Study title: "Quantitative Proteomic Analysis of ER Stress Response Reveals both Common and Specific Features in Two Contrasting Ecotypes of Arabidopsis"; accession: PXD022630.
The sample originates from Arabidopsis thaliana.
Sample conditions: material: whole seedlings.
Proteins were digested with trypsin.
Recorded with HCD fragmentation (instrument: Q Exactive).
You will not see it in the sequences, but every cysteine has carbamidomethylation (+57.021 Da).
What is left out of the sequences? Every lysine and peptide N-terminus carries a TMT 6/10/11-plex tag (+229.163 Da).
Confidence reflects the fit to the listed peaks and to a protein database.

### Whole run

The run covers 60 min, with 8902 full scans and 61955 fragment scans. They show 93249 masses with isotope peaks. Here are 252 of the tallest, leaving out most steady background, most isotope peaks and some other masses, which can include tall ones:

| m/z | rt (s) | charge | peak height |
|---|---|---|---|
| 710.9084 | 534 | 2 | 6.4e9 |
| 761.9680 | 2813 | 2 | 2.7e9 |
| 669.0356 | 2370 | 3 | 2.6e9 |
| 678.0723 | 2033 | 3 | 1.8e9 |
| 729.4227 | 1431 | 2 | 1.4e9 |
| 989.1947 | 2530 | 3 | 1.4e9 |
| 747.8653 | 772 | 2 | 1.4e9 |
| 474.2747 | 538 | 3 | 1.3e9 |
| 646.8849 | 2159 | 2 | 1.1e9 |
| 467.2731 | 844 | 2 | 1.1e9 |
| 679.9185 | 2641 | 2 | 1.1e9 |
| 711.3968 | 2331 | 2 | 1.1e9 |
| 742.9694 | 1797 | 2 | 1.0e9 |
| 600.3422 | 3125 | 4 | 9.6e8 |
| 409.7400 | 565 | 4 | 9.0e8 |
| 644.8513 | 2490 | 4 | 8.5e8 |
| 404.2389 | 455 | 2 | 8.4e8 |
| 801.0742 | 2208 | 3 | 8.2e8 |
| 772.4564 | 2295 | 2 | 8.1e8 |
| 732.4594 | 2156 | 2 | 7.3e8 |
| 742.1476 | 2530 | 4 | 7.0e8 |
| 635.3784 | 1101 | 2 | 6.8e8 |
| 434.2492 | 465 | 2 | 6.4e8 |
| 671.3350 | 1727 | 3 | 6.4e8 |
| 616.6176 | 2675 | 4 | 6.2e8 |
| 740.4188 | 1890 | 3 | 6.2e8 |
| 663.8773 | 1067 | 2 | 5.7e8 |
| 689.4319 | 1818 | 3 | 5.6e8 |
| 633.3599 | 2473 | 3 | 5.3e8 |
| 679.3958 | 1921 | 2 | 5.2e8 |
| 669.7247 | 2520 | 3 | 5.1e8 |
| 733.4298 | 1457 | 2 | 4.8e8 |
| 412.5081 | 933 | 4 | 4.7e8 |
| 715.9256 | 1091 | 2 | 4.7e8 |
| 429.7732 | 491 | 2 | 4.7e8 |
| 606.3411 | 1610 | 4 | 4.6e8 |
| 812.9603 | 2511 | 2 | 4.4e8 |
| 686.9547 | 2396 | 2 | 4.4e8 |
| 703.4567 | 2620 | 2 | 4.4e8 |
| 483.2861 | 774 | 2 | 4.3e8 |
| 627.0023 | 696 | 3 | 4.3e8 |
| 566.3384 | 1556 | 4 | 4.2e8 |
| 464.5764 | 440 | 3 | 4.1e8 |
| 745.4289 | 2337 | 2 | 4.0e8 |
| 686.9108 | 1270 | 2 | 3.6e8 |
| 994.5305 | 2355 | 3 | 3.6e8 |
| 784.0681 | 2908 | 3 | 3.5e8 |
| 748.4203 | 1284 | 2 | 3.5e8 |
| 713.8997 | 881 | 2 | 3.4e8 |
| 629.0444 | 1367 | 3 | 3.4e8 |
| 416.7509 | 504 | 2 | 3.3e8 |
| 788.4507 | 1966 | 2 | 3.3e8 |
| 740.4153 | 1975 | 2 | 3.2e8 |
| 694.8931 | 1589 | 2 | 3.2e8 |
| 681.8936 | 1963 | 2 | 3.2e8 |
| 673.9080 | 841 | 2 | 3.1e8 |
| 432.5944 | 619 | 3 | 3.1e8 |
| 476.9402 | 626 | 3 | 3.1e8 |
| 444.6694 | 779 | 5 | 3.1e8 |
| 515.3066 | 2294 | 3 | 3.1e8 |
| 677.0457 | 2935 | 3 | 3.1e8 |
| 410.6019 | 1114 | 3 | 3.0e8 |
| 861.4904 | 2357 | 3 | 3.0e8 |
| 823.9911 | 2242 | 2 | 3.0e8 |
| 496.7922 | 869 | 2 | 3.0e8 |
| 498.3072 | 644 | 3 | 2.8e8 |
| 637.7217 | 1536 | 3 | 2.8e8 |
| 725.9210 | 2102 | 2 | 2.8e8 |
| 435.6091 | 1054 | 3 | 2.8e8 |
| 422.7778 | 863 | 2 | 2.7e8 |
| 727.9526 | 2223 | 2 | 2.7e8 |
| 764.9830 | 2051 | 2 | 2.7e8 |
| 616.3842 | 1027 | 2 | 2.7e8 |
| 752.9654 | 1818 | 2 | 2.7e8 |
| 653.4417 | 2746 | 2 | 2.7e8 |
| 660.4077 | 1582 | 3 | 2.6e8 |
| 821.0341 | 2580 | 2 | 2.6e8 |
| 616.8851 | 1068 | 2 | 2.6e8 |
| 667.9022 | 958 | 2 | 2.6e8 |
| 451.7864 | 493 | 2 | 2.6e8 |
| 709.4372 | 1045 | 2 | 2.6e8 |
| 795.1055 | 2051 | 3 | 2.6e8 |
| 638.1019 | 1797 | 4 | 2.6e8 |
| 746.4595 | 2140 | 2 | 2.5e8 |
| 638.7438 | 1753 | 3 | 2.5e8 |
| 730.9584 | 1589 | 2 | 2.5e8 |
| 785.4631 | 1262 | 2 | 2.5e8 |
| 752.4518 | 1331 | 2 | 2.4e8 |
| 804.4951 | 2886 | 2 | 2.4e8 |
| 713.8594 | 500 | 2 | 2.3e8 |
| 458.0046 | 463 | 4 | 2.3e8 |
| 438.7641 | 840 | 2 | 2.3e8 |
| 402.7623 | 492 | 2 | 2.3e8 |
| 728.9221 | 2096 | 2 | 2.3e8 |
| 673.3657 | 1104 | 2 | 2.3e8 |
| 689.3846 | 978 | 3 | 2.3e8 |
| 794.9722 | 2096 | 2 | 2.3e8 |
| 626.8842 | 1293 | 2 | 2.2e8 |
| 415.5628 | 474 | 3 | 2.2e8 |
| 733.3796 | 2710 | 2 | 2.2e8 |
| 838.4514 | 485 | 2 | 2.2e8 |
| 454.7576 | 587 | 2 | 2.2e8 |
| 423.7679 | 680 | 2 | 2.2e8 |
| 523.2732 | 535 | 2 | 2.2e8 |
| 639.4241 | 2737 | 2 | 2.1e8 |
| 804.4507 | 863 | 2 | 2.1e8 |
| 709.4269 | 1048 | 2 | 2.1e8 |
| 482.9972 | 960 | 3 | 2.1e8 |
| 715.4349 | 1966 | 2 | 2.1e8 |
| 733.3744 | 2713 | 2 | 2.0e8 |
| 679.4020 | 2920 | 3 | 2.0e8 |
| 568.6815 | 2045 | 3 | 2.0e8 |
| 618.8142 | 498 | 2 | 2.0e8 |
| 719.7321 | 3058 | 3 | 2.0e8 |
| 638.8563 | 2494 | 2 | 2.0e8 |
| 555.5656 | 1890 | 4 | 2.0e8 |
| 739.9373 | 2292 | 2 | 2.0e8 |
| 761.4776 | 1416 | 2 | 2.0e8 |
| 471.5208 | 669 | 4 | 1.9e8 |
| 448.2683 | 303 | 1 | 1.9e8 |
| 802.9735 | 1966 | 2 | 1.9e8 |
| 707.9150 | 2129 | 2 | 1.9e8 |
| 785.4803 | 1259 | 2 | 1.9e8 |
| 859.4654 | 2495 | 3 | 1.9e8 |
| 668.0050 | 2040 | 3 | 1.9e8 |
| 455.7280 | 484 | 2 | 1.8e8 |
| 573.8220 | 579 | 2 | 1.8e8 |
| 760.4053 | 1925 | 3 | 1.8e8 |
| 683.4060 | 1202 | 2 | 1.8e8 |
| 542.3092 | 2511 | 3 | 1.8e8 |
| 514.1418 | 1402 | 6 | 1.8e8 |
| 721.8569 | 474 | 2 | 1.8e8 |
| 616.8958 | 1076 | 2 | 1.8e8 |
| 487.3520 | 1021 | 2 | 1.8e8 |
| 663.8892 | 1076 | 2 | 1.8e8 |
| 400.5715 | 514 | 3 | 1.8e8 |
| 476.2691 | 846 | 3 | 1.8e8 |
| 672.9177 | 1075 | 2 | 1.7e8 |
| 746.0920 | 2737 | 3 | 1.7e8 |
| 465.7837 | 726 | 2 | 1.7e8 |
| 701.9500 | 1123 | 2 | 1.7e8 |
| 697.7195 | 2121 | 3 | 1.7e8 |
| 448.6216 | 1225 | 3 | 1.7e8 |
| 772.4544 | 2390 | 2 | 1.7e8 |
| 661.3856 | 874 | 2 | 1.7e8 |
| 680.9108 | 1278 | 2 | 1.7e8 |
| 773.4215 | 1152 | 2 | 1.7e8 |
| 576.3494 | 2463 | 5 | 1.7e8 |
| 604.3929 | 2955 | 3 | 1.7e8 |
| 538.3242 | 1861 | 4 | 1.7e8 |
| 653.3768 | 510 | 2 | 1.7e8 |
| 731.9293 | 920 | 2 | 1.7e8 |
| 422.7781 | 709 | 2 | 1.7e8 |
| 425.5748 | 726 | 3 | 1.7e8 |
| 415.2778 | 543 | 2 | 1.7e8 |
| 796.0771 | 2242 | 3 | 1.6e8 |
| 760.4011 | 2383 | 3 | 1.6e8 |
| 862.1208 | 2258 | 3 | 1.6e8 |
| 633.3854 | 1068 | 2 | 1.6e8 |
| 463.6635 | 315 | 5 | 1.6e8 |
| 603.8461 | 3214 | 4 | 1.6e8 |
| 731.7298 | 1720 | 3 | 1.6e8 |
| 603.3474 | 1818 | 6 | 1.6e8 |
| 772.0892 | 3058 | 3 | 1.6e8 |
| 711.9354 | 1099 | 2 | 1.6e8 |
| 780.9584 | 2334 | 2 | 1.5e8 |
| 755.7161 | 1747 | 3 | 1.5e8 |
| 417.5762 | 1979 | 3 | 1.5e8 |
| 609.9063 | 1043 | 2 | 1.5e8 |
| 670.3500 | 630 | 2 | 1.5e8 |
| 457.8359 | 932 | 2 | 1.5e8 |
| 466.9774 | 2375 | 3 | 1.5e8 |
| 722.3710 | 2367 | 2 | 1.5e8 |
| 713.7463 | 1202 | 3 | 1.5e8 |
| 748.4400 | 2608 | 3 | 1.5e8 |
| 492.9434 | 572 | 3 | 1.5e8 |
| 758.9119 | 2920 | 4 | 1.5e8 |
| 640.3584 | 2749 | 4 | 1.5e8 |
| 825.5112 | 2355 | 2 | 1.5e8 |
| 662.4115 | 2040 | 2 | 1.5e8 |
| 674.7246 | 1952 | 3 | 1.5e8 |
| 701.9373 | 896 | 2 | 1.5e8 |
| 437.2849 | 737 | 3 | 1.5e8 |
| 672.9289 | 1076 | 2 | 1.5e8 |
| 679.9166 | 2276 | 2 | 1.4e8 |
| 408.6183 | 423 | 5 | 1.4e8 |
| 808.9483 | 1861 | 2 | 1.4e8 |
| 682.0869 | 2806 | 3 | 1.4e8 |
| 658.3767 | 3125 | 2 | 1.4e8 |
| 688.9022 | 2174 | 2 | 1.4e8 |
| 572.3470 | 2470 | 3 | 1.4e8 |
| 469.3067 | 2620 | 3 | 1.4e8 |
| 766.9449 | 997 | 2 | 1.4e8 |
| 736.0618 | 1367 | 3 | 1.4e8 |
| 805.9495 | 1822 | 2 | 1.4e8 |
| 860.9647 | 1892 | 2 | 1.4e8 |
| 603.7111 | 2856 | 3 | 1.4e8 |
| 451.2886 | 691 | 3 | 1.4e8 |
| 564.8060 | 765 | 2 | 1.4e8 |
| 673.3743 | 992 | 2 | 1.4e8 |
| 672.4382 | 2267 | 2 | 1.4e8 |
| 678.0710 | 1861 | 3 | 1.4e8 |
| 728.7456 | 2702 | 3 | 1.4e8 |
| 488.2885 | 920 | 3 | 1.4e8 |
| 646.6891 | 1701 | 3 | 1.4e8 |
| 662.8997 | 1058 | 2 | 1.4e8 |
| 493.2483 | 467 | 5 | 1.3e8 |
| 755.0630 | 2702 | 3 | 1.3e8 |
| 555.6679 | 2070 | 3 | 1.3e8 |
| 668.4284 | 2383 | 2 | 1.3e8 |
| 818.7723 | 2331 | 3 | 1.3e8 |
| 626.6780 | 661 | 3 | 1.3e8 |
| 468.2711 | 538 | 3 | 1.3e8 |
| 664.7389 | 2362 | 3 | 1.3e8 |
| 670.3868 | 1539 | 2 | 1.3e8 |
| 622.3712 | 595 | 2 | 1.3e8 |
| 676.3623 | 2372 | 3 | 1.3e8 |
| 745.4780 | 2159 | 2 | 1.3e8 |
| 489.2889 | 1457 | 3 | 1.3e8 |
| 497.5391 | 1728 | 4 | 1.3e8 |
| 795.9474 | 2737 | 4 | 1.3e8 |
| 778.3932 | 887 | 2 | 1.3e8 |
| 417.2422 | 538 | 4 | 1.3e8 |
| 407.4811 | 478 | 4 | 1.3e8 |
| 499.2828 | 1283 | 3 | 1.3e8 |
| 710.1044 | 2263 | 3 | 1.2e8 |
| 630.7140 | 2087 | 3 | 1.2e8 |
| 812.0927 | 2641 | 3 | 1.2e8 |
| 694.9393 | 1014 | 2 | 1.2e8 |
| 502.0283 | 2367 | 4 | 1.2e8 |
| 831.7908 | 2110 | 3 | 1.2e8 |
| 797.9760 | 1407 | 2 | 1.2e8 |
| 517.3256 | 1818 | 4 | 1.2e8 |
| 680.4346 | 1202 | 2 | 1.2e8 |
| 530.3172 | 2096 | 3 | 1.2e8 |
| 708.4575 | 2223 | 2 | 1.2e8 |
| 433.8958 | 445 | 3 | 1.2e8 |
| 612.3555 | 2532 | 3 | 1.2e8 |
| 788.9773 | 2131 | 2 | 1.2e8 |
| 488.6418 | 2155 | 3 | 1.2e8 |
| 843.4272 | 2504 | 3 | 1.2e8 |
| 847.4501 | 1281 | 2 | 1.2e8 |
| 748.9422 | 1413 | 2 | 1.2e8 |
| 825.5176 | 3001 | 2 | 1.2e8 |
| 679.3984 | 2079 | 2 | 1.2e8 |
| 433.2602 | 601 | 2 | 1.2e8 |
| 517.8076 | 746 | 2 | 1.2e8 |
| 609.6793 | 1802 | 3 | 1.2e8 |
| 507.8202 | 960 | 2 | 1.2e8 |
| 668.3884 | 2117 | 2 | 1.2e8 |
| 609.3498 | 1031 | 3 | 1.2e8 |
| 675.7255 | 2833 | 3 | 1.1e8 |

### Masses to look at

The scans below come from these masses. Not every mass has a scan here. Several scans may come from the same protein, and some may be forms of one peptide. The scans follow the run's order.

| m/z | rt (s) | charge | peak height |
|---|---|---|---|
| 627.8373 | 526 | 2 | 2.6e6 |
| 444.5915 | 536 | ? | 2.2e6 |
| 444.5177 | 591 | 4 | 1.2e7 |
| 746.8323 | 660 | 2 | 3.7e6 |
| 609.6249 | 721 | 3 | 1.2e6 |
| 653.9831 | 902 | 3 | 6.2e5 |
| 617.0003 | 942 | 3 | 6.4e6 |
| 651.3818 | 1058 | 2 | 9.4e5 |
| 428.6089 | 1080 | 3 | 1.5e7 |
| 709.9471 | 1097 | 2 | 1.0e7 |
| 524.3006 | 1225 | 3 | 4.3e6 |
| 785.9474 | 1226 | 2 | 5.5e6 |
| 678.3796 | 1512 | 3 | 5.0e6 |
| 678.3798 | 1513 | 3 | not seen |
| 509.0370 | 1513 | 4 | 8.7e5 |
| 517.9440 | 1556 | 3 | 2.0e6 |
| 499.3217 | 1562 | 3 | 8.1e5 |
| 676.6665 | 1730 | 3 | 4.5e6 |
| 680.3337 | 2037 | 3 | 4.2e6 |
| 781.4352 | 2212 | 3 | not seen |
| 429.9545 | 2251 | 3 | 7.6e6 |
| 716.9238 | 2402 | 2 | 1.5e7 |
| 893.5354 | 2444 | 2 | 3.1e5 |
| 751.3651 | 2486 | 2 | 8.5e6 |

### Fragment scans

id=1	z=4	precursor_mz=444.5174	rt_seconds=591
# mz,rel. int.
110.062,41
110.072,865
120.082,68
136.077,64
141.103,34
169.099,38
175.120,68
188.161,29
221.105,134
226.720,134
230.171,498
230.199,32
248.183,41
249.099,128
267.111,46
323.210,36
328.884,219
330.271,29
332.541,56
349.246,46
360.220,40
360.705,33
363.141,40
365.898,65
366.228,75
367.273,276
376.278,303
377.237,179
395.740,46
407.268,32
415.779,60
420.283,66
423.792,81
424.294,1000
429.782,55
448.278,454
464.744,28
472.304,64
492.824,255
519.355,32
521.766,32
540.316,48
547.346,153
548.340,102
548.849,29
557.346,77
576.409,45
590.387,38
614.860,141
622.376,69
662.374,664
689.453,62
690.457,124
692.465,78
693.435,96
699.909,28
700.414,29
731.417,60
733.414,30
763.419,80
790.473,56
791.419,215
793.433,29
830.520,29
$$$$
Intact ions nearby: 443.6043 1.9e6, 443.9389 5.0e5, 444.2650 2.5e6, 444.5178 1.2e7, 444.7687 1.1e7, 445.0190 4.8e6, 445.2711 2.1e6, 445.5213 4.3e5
What it could be:
  FAVDEHNKK: 0.90
Protein: Cysteine proteinase inhibitor 6 (CYS6, Q8H0X6)
Fragment annotation: 424.29 -> y3++; 110.07 -> immonium H; 662.37 -> b4+; 230.17 -> tag ion; 448.28 -> b2+; 376.28 -> y1+; 367.27 -> y2++; 492.82 -> y4++; 328.88 -> y4+++; 791.42 -> b5+; 377.24 -> b1+; 547.35 -> b3+; 614.86 -> y6++; 249.10 -> internal EH-H2O; 548.34 -> y5-H2O++; 763.42 -> a5+; 557.35 -> y5++; 120.08 -> immonium F; 420.28 -> a2+; 472.30 -> internal NK; 415.78 -> y3-NH3++; 267.11 -> internal EH; 349.25 -> a1+; 521.77 -> b7++; 519.36 -> a3+; 700.41 -> y8++ isotope; 548.85 -> y5-H2O++ isotope; 464.74 -> b6++; 699.91 -> y8++

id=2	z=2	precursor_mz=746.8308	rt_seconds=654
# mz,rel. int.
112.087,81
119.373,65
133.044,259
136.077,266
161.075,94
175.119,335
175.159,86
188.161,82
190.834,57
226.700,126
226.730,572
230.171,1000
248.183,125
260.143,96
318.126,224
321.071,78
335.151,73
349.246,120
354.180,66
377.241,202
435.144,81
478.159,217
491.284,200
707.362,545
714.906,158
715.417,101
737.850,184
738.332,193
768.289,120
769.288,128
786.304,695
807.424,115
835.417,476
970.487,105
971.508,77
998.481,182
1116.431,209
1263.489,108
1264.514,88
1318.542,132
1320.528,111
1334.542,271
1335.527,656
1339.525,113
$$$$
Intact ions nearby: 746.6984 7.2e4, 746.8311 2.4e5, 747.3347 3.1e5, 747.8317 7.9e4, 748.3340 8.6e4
What it could be:
  FNTDQYCCR: 0.90
Protein: Pathogenesis-related protein 5 (At1g75040, P28493)
Fragment annotation: 230.17 -> tag ion; 786.30 -> y5+; 707.36 -> b4+; 835.42 -> b5+; 175.12 -> y1+; 136.08 -> immonium Y; 133.04 -> immonium C(cam); 318.13 -> y2-NH3+; 478.16 -> y3-NH3+; 1116.43 -> y8+; 377.24 -> b1+; 491.28 -> b2+; 998.48 -> b6+; 1318.54 -> b8+; 349.25 -> a1+; 807.42 -> a5+; 970.49 -> a6+; 112.09 -> immonium R-NH3; 321.07 -> internal CC; 335.15 -> y2+

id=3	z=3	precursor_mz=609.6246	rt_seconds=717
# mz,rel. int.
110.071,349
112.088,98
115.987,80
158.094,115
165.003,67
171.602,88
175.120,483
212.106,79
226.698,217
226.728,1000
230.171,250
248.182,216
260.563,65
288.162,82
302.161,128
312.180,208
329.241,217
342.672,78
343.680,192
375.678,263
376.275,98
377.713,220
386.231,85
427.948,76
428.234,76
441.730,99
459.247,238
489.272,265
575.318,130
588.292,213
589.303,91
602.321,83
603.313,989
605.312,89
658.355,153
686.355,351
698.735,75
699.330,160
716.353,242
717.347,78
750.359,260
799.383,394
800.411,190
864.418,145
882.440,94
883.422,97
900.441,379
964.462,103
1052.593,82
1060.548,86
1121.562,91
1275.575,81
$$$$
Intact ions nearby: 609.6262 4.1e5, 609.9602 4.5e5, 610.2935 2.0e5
What it could be:
  VCNM[Oxidation]LTM[Oxidation]QEFHR: 0.90
Protein: Protochlorophyllide reductase B, chloroplastic (PORB, P21218) (or a close relative)
Fragment annotation: 603.31 -> b3+; 175.12 -> y1+; 799.38 -> y6-CH4SO+; 900.44 -> y7-CH4SO+; 686.36 -> b4-CH4SO+; 110.07 -> immonium H; 489.27 -> b2+; 750.36 -> b4+; 230.17 -> tag ion; 716.35 -> y5+; 459.25 -> y3+; 329.24 -> b1+; 588.29 -> y4+; 312.18 -> y2+; 699.33 -> y5-NH3+; 575.32 -> a3+; 158.09 -> y1-NH3+; 112.09 -> immonium R-NH3; 589.30 -> y4+ isotope; 717.35 -> y5+ isotope

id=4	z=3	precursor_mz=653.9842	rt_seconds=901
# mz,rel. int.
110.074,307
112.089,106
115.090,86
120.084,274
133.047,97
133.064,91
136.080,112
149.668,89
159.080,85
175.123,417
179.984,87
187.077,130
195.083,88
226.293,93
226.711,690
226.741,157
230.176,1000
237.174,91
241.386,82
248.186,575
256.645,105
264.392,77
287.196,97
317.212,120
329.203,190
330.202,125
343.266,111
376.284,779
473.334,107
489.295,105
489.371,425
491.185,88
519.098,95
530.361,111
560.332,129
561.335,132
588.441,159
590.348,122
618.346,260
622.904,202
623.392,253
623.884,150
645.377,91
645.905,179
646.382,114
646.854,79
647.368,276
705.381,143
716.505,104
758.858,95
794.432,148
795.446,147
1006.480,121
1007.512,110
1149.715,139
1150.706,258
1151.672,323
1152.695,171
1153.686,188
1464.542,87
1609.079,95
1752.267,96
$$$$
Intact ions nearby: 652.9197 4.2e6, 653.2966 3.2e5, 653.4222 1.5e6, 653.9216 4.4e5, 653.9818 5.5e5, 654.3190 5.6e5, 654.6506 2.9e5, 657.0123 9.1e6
What it could be:
  SATESGEDCFSGLTNR: 0.90
Protein: Disease resistance RPP13-like protein 4 (C24_LOCUS15338, A0A5S9XLD9)
Fragment annotation: 230.18 -> tag ion; 175.12 -> y1+; 647.37 -> y6+; 120.08 -> immonium F; 618.35 -> b4+; 794.43 -> y7+; 795.45 -> y7+ isotope; 705.38 -> b5+; 560.33 -> y5+; 590.35 -> a4+; 1006.48 -> b8+; 317.21 -> b1+; 112.09 -> immonium R-NH3; 489.30 -> b3+; 133.05 -> immonium C(cam)

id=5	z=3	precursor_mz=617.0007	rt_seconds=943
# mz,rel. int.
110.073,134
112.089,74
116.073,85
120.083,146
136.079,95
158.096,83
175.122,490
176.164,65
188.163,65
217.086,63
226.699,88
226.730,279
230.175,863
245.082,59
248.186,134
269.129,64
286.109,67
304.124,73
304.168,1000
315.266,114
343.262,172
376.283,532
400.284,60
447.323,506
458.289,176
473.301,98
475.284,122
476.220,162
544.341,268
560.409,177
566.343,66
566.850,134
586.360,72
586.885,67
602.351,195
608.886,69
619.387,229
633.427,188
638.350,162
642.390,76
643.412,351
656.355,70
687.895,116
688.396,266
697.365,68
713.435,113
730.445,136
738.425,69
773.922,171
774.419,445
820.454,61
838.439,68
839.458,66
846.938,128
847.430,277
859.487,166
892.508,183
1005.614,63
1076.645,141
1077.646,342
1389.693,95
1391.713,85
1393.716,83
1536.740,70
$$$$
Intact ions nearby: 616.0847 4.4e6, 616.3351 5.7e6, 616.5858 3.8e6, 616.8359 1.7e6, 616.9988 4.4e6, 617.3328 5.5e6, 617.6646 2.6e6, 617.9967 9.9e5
What it could be:
  LDKWEQDGDER: 0.99
Protein: Probable sucrose-phosphatase 2 (SPP2, Q9SJ66)
Fragment annotation: 304.17 -> y2+; 230.18 -> tag ion; 175.12 -> y1+; 458.29 -> b2+; 343.26 -> b1+; 476.22 -> y4+; 315.27 -> a1+; 1391.71 -> y9+; 158.10 -> y1-NH3+; 112.09 -> immonium R-NH3

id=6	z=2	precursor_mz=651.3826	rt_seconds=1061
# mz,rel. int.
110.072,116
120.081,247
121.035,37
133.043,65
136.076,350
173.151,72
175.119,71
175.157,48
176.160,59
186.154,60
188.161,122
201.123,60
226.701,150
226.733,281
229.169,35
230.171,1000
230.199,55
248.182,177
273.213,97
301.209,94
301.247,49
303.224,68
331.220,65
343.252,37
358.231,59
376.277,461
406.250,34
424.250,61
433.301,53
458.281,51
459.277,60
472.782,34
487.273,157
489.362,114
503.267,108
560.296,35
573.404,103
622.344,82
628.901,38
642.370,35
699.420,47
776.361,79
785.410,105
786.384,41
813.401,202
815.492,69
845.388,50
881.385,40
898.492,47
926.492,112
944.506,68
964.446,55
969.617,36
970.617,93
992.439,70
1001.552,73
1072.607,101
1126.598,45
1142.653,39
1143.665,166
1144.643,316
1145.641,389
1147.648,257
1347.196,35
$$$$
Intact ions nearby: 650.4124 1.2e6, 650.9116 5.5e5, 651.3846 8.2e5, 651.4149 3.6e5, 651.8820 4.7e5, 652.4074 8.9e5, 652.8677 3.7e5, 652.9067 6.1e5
What it could be:
  AGEYYIK: 0.85
Protein: Lipoyl synthase, mitochondrial (LIP1, Q9ZWT1)
Fragment annotation: 230.17 -> tag ion; 376.28 -> y1+; 136.08 -> immonium Y; 813.40 -> b5+; 487.27 -> b3+; 489.36 -> y2+; 926.49 -> b6+; 785.41 -> a5+; 273.21 -> a1+; 301.21 -> b1+; 1001.55 -> y6+; 815.49 -> y4+; 459.28 -> a3+; 358.23 -> b2+; 898.49 -> a6+; 642.37 -> precursor-H2O++

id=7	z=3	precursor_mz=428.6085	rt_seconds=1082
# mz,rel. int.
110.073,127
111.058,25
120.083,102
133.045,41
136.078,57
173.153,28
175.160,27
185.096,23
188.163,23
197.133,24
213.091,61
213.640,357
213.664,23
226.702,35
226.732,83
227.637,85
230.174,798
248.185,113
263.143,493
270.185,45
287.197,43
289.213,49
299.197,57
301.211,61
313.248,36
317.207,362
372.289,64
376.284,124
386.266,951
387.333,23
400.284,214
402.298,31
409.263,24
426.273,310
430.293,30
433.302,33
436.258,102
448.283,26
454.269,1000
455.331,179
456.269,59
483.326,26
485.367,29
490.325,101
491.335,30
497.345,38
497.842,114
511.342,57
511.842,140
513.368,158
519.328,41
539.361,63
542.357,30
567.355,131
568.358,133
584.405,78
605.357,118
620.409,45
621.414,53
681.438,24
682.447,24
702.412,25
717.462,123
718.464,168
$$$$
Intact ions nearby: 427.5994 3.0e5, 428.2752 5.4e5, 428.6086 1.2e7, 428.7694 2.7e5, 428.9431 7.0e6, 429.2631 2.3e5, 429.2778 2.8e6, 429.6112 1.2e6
What it could be:
  SHIPKPF: 0.85
  SHLQRGK: 0.10
The evidence is split between these peptides.
Protein: Exportin-2 (CAS, Q9ZPY7)
Fragment annotation under the best match: 454.27 -> b2+; 230.17 -> tag ion; 263.14 -> y2+; 317.21 -> b1+; 426.27 -> a2+; 567.36 -> b3+; 110.07 -> immonium H; 717.46 -> y4+; 120.08 -> immonium F; 436.26 -> b2-H2O+; 227.64 -> b2++; 539.36 -> a3+; 511.34 -> b5++; 289.21 -> a1+; 620.41 -> y3+

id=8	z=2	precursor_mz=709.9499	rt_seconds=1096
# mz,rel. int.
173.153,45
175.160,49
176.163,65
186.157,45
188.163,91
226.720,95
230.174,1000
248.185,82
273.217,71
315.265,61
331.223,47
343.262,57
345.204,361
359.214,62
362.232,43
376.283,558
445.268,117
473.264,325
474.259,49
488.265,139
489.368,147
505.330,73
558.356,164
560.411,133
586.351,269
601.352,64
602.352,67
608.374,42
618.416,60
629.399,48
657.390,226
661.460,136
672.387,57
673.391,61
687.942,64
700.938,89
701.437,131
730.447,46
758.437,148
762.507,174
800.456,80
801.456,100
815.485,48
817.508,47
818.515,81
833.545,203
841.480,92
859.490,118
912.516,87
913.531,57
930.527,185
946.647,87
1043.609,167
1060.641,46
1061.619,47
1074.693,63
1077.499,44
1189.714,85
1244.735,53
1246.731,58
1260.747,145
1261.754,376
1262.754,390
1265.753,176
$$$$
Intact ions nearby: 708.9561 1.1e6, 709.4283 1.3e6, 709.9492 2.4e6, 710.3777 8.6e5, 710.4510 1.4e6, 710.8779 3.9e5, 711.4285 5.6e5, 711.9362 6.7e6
What it could be:
  DQLATTAIK: 0.99
Protein: Exportin-2 (CAS, Q9ZPY7)
Fragment annotation: 230.17 -> tag ion; 376.28 -> y1+; 345.20 -> b1+; 473.26 -> b2+; 586.35 -> b3+; 657.39 -> b4+; 833.55 -> y6+; 930.53 -> b7+; 762.51 -> y5+; 1043.61 -> b8+; 558.36 -> a3+; 758.44 -> b5+; 489.37 -> y2+; 661.46 -> y4+; 560.41 -> y3+; 701.44 -> precursor-NH3++; 859.49 -> b6+; 445.27 -> a2+; 841.48 -> b6-H2O+; 700.94 -> precursor-H2O++; 912.52 -> b7-H2O+; 1074.69 -> y8+; 629.40 -> a4+; 730.45 -> a5+
Further peaks fit a co-eluting peptide: EEIAQIEK, charge 2, m/z 709.43; its peaks: 488.27 -> b2+; 505.33 -> y2+; 601.35 -> b3+; 618.42 -> y3+; 672.39 -> b4+; 800.46 -> b5+; 817.51 -> y5+; 913.53 -> b6+

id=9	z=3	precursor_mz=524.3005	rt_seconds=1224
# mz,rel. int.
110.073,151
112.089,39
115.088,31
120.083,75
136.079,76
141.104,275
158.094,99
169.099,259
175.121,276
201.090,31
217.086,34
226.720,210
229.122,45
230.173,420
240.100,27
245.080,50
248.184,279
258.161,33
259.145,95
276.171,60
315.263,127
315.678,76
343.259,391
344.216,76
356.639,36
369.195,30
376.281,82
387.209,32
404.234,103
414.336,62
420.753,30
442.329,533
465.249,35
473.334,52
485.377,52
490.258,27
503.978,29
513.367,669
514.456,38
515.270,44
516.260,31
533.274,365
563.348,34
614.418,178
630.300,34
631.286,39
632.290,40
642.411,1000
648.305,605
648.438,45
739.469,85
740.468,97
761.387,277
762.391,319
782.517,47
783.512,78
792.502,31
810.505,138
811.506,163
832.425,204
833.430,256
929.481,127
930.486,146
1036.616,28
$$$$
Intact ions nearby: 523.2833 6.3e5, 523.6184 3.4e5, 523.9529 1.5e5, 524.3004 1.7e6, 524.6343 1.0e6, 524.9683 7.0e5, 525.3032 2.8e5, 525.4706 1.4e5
What it could be:
  LVAEPAIDEQTR: 0.99
Protein: Exportin-2 (CAS, Q9ZPY7)
Fragment annotation: 642.41 -> b4+; 513.37 -> b3+; 648.31 -> y5+; 442.33 -> b2+; 230.17 -> tag ion; 343.26 -> b1+; 533.27 -> y4+; 761.39 -> y6+; 175.12 -> y1+; 141.10 -> internal PA-CO; 169.10 -> internal PA; 832.43 -> y7+; 614.42 -> a4+; 930.49 -> y8+ isotope; 810.51 -> b6+; 315.26 -> a1+; 929.48 -> y8+; 404.23 -> y3+; 158.09 -> y1-NH3+; 259.15 -> y2-NH3+; 739.47 -> b5+; 414.34 -> a2+; 276.17 -> y2+; 485.38 -> a3+; 245.08 -> internal DE; 782.52 -> a6+; 229.12 -> internal ID; 515.27 -> y4-H2O+; 112.09 -> immonium R-NH3; 465.25 -> y8++; 217.09 -> internal DE-CO; 630.30 -> y5-H2O+; 258.16 -> y2-H2O+; 387.21 -> y3-NH3+; 201.09 -> internal AE; 792.50 -> b6-H2O+

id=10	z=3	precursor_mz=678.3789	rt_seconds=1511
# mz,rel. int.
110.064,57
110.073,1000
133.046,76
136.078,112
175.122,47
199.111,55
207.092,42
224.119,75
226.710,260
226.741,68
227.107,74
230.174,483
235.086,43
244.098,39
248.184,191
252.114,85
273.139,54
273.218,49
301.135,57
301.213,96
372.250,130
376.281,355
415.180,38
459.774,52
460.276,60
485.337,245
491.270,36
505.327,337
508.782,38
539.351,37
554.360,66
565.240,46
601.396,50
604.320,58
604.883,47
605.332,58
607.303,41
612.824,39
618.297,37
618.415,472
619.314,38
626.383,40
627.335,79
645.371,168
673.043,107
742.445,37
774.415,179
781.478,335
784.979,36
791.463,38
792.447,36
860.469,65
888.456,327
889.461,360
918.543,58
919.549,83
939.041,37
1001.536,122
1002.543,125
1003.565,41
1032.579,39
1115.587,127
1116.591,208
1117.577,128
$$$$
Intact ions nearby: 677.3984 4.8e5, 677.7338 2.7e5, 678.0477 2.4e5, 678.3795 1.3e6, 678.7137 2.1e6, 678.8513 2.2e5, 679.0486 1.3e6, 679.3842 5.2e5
What it could be:
  AAICENINHYIEK: 0.99
Protein: Exportin-2 (CAS, Q9ZPY7)
Fragment annotation: 110.07 -> immonium H; 230.17 -> tag ion; 618.42 -> y3+; 889.46 -> b6+ isotope; 376.28 -> y1+; 505.33 -> y2+; 781.48 -> y4+; 888.46 -> b6+; 485.34 -> b3+; 774.42 -> b5+; 645.37 -> b4+; 372.25 -> b2+; 1115.59 -> b8+; 1002.54 -> b7+ isotope; 1001.54 -> b7+; 136.08 -> immonium Y; 301.21 -> b1+; 252.11 -> internal NH; 133.05 -> immonium C(cam); 224.12 -> internal NH-CO; 860.47 -> a6+; 460.28 -> y5++ isotope; 918.54 -> y5+; 301.14 -> internal HY; 273.14 -> internal HY-CO; 459.77 -> y5++; 273.22 -> a1+; 1032.58 -> y6+; 244.10 -> internal EN; 415.18 -> internal NHY

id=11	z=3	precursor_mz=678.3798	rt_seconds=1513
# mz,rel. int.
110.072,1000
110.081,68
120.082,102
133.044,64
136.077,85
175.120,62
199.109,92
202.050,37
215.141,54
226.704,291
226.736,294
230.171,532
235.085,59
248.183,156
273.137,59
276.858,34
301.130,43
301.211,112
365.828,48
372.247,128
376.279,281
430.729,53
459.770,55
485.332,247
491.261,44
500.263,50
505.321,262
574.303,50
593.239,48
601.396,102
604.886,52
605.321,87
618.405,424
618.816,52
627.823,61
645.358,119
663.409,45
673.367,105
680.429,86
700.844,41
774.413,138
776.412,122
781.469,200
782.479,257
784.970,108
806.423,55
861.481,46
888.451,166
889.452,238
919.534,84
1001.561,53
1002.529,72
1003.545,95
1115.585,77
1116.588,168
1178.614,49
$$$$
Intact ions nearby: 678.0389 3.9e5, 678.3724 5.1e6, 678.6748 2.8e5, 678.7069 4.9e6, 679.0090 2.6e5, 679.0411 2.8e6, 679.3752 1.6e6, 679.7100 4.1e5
Same precursor as scan 10 and at about the same time. Recurring here: that scan's b5+, b6+, b8+, y1+, y2+, y3+, y4+ and y5++.
What it could be:
  AAICENINHYIEK: 0.99
Protein: Exportin-2 (CAS, Q9ZPY7)
Fragment annotation: 110.07 -> immonium H; 230.17 -> tag ion; 618.41 -> y3+; 376.28 -> y1+; 505.32 -> y2+; 485.33 -> b3+; 781.47 -> y4+; 888.45 -> b6+; 774.41 -> b5+; 372.25 -> b2+; 645.36 -> b4+; 301.21 -> b1+; 136.08 -> immonium Y; 1115.59 -> b8+; 133.04 -> immonium C(cam); 273.14 -> internal HY-CO; 459.77 -> y5++; 301.13 -> internal HY

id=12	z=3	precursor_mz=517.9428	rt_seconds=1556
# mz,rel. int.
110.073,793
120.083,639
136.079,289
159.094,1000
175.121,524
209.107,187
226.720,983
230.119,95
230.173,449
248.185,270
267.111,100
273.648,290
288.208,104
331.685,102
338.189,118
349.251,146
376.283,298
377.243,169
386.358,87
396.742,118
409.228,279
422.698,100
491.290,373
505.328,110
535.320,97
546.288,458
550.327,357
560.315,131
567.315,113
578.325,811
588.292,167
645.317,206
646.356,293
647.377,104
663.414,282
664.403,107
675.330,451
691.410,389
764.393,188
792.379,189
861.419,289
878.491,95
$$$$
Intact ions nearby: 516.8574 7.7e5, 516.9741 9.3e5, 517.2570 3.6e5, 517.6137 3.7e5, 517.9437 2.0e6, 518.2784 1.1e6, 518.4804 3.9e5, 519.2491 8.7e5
What it could be:
  FNSLWEHAYR: 0.99
Protein: Probable sucrose-phosphatase 2 (SPP2, Q9SJ66)
Fragment annotation: 159.09 -> immonium W; 578.33 -> b3+; 110.07 -> immonium H; 120.08 -> immonium F; 175.12 -> y1+; 546.29 -> y4+; 675.33 -> y5+; 230.17 -> tag ion; 691.41 -> b4+; 491.29 -> b2+; 550.33 -> a3+; 273.65 -> y4++; 136.08 -> immonium Y; 861.42 -> y6+; 663.41 -> a4+; 409.23 -> y3+; 209.11 -> internal HA; 377.24 -> b1+; 588.29 -> y9++; 349.25 -> a1+; 560.32 -> b3-H2O+; 338.19 -> y2+; 267.11 -> internal EH; 422.70 -> y6-NH3++

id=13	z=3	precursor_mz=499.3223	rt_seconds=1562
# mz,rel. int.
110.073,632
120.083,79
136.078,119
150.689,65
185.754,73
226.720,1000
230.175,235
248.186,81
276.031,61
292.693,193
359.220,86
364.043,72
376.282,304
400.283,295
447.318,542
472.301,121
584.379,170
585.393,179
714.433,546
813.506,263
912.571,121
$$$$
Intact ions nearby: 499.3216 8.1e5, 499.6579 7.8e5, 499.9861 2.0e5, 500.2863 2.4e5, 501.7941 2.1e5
What it could be:
  ELLEVVHAK: 0.99
Protein: Cysteine proteinase inhibitor 6 (CYS6, Q8H0X6)
Fragment annotation: 110.07 -> immonium H; 714.43 -> b4+; 447.32 -> y2+; 376.28 -> y1+; 813.51 -> b5+; 230.18 -> tag ion; 292.69 -> y3++; 585.39 -> b3+; 584.38 -> y3+; 472.30 -> b2+; 912.57 -> b6+; 359.22 -> b1+

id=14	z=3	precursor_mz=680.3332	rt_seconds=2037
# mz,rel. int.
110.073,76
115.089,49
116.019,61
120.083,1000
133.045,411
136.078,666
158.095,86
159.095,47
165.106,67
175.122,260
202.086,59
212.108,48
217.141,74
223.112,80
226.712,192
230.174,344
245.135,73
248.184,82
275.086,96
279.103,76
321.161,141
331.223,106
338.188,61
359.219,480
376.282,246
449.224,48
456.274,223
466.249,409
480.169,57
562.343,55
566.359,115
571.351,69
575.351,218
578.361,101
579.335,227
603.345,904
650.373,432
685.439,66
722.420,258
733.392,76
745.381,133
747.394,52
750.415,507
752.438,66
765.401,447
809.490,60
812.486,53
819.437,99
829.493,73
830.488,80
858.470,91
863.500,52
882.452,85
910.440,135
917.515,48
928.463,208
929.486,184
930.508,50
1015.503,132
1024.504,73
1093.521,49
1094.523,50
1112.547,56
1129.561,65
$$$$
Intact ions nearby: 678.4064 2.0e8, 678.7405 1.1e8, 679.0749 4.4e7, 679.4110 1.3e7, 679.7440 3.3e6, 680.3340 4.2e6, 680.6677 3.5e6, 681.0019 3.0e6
What it could be:
  EPFFCNSYDAIGAYR: 0.99
Protein: DNA-directed RNA polymerase subunit beta' (rpoC1, P56763)
Fragment annotation: 120.08 -> immonium F; 603.35 -> b3+; 136.08 -> immonium Y; 750.42 -> b4+; 359.22 -> b1+; 765.40 -> y7+; 650.37 -> y6+; 133.05 -> immonium C(cam); 466.25 -> y4+; 230.17 -> tag ion; 175.12 -> y1+; 722.42 -> a4+; 579.34 -> y5+; 456.27 -> b2+; 575.35 -> a3+; 928.46 -> y8+; 321.16 -> y2-NH3+; 1015.50 -> y9+; 331.22 -> a1+; 275.09 -> internal CN; 158.10 -> y1-NH3+; 279.10 -> internal YD; 217.14 -> internal PF-CO; 245.14 -> internal PF; 1024.50 -> b6+; 338.19 -> y2+; 202.09 -> internal NS; 747.39 -> y7-H2O+; 1094.52 -> b7-H2O+ isotope; 1093.52 -> b7-H2O+; 449.22 -> y4-NH3+

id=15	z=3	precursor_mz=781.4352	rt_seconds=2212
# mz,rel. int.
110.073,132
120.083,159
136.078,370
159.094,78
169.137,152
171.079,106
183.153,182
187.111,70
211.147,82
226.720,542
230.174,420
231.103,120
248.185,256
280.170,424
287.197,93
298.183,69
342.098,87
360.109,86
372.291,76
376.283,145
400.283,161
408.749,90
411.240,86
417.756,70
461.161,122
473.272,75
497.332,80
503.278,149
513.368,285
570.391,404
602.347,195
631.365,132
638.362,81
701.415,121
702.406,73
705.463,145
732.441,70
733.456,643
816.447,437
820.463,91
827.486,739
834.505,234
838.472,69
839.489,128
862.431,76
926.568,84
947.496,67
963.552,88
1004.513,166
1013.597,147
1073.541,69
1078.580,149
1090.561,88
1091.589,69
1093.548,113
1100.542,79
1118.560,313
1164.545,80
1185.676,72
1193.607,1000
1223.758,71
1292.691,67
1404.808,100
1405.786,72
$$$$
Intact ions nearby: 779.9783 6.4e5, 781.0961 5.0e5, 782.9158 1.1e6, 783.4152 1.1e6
What it could be: not identified

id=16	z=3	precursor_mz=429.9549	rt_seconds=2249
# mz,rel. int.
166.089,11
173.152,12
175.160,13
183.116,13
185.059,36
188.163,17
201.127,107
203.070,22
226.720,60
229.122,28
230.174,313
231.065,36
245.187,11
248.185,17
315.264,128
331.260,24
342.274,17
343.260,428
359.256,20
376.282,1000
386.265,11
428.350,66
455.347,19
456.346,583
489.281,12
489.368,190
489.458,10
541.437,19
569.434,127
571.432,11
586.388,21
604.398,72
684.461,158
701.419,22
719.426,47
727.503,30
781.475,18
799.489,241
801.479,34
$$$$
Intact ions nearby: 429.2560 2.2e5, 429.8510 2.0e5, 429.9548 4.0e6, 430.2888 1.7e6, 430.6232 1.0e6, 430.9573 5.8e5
What it could be:
  LLLDDLK: 0.65
  LLIDDLK: 0.30
I/L variants: identical fragment masses.
Protein: Protochlorophyllide reductase B, chloroplastic (PORB, P21218) (or a close relative)
Fragment annotation under the best match: 376.28 -> y1+; 456.35 -> b2+; 343.26 -> b1+; 230.17 -> tag ion; 799.49 -> b5+; 489.37 -> y2+; 684.46 -> b4+; 315.26 -> a1+; 569.43 -> b3+; 201.13 -> internal LD-CO; 604.40 -> y3+; 428.35 -> a2+; 719.43 -> y4+; 231.07 -> internal DD; 229.12 -> internal LD; 203.07 -> internal DD-CO; 701.42 -> y4-H2O+; 586.39 -> y3-H2O+; 359.26 -> y1-NH3+; 541.44 -> a3+; 781.48 -> b5-H2O+; 245.19 -> y2++

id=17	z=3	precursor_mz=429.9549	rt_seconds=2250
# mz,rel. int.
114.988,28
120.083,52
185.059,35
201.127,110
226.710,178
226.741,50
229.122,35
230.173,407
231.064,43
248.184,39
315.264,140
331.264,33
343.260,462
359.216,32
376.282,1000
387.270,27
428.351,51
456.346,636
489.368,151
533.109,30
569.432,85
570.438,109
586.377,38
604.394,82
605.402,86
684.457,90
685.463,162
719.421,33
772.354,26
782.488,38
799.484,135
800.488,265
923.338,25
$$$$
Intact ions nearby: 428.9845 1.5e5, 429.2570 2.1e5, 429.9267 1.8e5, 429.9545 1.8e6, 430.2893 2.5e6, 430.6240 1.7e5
What it could be:
  LLLDDLK: 0.65
  LLIDDLK: 0.30
I/L variants: identical fragment masses.
Protein: Protochlorophyllide reductase B, chloroplastic (PORB, P21218) (or a close relative)
Fragment annotation under the best match: 376.28 -> y1+; 456.35 -> b2+; 343.26 -> b1+; 230.17 -> tag ion; 489.37 -> y2+; 315.26 -> a1+; 799.48 -> b5+; 201.13 -> internal LD-CO; 684.46 -> b4+; 569.43 -> b3+; 604.39 -> y3+; 428.35 -> a2+; 231.06 -> internal DD; 586.38 -> y3-H2O+; 229.12 -> internal LD; 719.42 -> y4+

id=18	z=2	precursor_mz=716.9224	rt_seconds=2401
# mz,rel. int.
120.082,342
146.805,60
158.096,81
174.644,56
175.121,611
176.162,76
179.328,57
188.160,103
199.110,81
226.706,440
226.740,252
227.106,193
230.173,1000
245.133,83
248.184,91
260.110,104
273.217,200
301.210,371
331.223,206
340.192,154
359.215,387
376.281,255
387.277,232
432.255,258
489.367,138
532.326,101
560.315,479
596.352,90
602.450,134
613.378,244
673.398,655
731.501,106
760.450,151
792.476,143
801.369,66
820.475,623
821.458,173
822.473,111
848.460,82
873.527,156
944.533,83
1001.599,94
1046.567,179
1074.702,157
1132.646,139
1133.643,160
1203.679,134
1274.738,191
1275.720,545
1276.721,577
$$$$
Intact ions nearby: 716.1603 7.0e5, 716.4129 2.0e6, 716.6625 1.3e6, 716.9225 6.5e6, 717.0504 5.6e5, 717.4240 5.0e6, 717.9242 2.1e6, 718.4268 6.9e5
What it could be:
  AMQLFPELVR: 0.99
Protein: Exportin-2 (CAS, Q9ZPY7)
Fragment annotation: 230.17 -> tag ion; 673.40 -> b4+; 820.48 -> b5+; 175.12 -> y1+; 560.32 -> b3+; 301.21 -> b1+; 120.08 -> immonium F; 432.26 -> b2+; 613.38 -> y5+; 387.28 -> y3+; 273.22 -> a1+; 227.11 -> internal PE; 1046.57 -> b7+; 1133.64 -> y9+ isotope; 873.53 -> y7+; 340.19 -> internal PEL; 760.45 -> y6+; 792.48 -> a5+; 1132.65 -> y9+; 260.11 -> internal MQ; 532.33 -> a3+; 1001.60 -> y8+; 596.35 -> y5-NH3+; 245.13 -> internal FP; 199.11 -> internal PE-CO; 158.10 -> y1-NH3+

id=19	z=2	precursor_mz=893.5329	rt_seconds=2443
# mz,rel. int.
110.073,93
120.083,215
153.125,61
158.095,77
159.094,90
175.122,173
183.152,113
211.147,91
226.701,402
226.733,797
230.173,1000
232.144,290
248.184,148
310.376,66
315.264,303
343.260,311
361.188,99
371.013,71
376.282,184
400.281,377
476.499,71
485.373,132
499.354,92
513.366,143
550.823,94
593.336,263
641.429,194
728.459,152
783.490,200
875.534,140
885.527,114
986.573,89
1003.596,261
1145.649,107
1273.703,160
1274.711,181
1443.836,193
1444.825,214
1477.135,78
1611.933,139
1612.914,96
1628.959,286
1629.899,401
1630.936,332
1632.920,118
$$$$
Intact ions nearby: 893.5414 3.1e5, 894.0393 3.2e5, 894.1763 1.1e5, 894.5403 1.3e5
What it could be:
  LGIQSFQPILVEGR: 0.99
Protein: DNA-directed RNA polymerase subunit beta' (rpoC1, P56763)
Fragment annotation: 230.17 -> tag ion; 400.28 -> b2+; 343.26 -> b1+; 315.26 -> a1+; 232.14 -> y2+; 1003.60 -> b7+; 120.08 -> immonium F; 1444.83 -> y13+ isotope; 783.49 -> y7+; 641.43 -> b4+; 1443.84 -> y13+; 1274.71 -> y11+ isotope; 175.12 -> y1+; 1273.70 -> y11+; 728.46 -> b5+; 513.37 -> b3+; 875.53 -> b6+; 1611.93 -> b13+; 485.37 -> a3+; 183.15 -> internal PI-CO; 1145.65 -> y10+; 361.19 -> y3+; 1612.91 -> b13+ isotope; 211.15 -> internal PI; 986.57 -> b7-NH3+; 158.10 -> y1-NH3+

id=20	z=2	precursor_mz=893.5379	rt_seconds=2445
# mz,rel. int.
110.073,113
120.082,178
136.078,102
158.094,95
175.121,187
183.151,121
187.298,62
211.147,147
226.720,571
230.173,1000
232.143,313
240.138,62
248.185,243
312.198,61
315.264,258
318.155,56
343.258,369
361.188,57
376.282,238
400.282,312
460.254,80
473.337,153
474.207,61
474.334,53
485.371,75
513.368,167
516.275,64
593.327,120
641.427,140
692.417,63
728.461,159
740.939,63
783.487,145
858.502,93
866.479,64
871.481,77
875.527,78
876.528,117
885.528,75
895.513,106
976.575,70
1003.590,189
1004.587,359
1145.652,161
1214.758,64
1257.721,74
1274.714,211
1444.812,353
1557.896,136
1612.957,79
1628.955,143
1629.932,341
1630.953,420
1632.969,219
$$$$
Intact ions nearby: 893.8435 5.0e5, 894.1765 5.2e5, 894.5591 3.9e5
The same precursor as scan 19 and at about the same time. Recurring here: that scan's b5+, b6+, b7+, y1+, y2+, y3+, y7+ and y10+.
What it could be:
  LGIQSFQPILVEGR: 0.99
Protein: DNA-directed RNA polymerase subunit beta' (rpoC1, P56763)
Fragment annotation: 230.17 -> tag ion; 343.26 -> b1+; 232.14 -> y2+; 400.28 -> b2+; 315.26 -> a1+; 1003.59 -> b7+; 175.12 -> y1+; 120.08 -> immonium F; 513.37 -> b3+; 1145.65 -> y10+; 728.46 -> b5+; 783.49 -> y7+; 641.43 -> b4+; 158.09 -> y1-NH3+; 858.50 -> b6-NH3+; 460.25 -> y4+; 875.53 -> b6+; 485.37 -> a3+; 361.19 -> y3+

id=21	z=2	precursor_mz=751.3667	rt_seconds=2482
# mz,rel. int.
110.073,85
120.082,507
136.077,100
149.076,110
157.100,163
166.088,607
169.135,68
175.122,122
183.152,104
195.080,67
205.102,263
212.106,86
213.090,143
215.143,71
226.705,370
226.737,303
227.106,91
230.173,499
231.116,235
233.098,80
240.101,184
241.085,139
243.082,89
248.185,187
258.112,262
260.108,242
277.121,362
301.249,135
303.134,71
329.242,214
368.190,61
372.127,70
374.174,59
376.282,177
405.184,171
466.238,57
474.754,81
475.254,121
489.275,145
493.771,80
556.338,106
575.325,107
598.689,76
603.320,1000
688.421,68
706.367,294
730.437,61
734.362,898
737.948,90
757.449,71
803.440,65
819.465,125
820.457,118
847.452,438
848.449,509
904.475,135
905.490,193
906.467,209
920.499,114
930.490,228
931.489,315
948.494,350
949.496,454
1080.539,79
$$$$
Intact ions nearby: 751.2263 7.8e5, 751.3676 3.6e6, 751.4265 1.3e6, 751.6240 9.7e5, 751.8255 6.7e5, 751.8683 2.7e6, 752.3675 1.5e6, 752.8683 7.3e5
Against scan 3, this peptide measures about 325.13 Da lighter. Shared peaks include that scan's b1+, b2+ and b3+.
What it could be:
  VCNMLTMQEF: 0.99
Protein: Protochlorophyllide reductase B, chloroplastic (PORB, P21218) (or a close relative)
Fragment annotation: 603.32 -> b3+; 734.36 -> b4+; 166.09 -> y1+; 120.08 -> immonium F; 230.17 -> tag ion; 847.45 -> b5+; 277.12 -> y2-H2O+; 948.49 -> b6+; 706.37 -> a4+; 205.10 -> internal TM-CO; 258.11 -> internal QE; 260.11 -> internal MQ; 930.49 -> b6-H2O+; 329.24 -> b1+; 240.10 -> internal QE-H2O; 405.18 -> y3-H2O+; 489.28 -> b2+; 301.25 -> a1+; 920.50 -> a6+; 575.33 -> a3+; 233.10 -> internal TM; 215.14 -> internal LT

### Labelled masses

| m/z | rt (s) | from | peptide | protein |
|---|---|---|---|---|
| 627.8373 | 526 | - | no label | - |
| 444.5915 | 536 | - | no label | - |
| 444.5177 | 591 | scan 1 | FAVDEHNKK | CYS6 |
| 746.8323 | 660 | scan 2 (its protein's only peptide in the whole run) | FNTDQYCCR | At1g75040 (rests on one peptide) |
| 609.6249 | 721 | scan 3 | VCNM[Oxidation]LTM[Oxidation]QEFHR | PORB (or a close relative) |
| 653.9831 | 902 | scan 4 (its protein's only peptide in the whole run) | SATESGEDCFSGLTNR | Disease resistance RPP13-like protein 4 (A0A5S9XLD9) (rests on one peptide) |
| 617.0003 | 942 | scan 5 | LDKWEQDGDER | SPP2 |
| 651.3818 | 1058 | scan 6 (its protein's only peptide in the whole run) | AGEYYIK | LIP1 (rests on one peptide) |
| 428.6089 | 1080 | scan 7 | SHIPKPF | CAS |
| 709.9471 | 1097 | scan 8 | DQLATTAIK | CAS |
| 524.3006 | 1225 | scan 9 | LVAEPAIDEQTR | CAS |
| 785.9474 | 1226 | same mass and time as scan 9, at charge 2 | LVAEPAIDEQTR | CAS |
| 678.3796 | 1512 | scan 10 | AAICENINHYIEK | CAS |
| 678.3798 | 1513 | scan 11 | AAICENINHYIEK | CAS |
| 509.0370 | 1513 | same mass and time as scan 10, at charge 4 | AAICENINHYIEK | CAS |
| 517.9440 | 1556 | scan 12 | FNSLWEHAYR | SPP2 |
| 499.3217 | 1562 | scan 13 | ELLEVVHAK | CYS6 |
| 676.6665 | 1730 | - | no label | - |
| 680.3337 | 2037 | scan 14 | EPFFCNSYDAIGAYR | rpoC1 |
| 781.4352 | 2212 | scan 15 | no label | - |
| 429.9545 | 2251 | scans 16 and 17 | LLLDDLK (I or L uncertain) | PORB (or a close relative) |
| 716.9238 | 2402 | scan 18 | AMQLFPELVR | CAS |
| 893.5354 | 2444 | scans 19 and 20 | LGIQSFQPILVEGR | rpoC1 |
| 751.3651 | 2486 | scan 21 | VCNMLTMQEF | PORB (or a close relative) |

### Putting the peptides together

- Scans 1 and 13: 2 peptides of Cysteine proteinase inhibitor 6 (CYS6, Q8H0X6). These scans cover residues 58-66 and 179-187 of its 234 residues.
- Scans 3, 16, 17 and 21: 3 peptides of Protochlorophyllide reductase B, chloroplastic (PORB, P21218). These scans cover residues 208-214 and 281-292 of its 401 residues. Each could also come from a close relative.
- Scans 5 and 12: 2 peptides of Probable sucrose-phosphatase 2 (SPP2, Q9SJ66). These scans cover residues 34-43 and 372-382 of its 422 residues.
- Scans 7, 8, 9, 10, 11 and 18: 5 peptides of Exportin-2 (CAS, Q9ZPY7). These scans cover residues 49-60, 277-289, 319-327 and 497-513 of its 972 residues.
- Scans 14, 19 and 20: 2 peptides of DNA-directed RNA polymerase subunit beta' (rpoC1, P56763). These scans cover residues 461-474 and 578-592 of its 680 residues.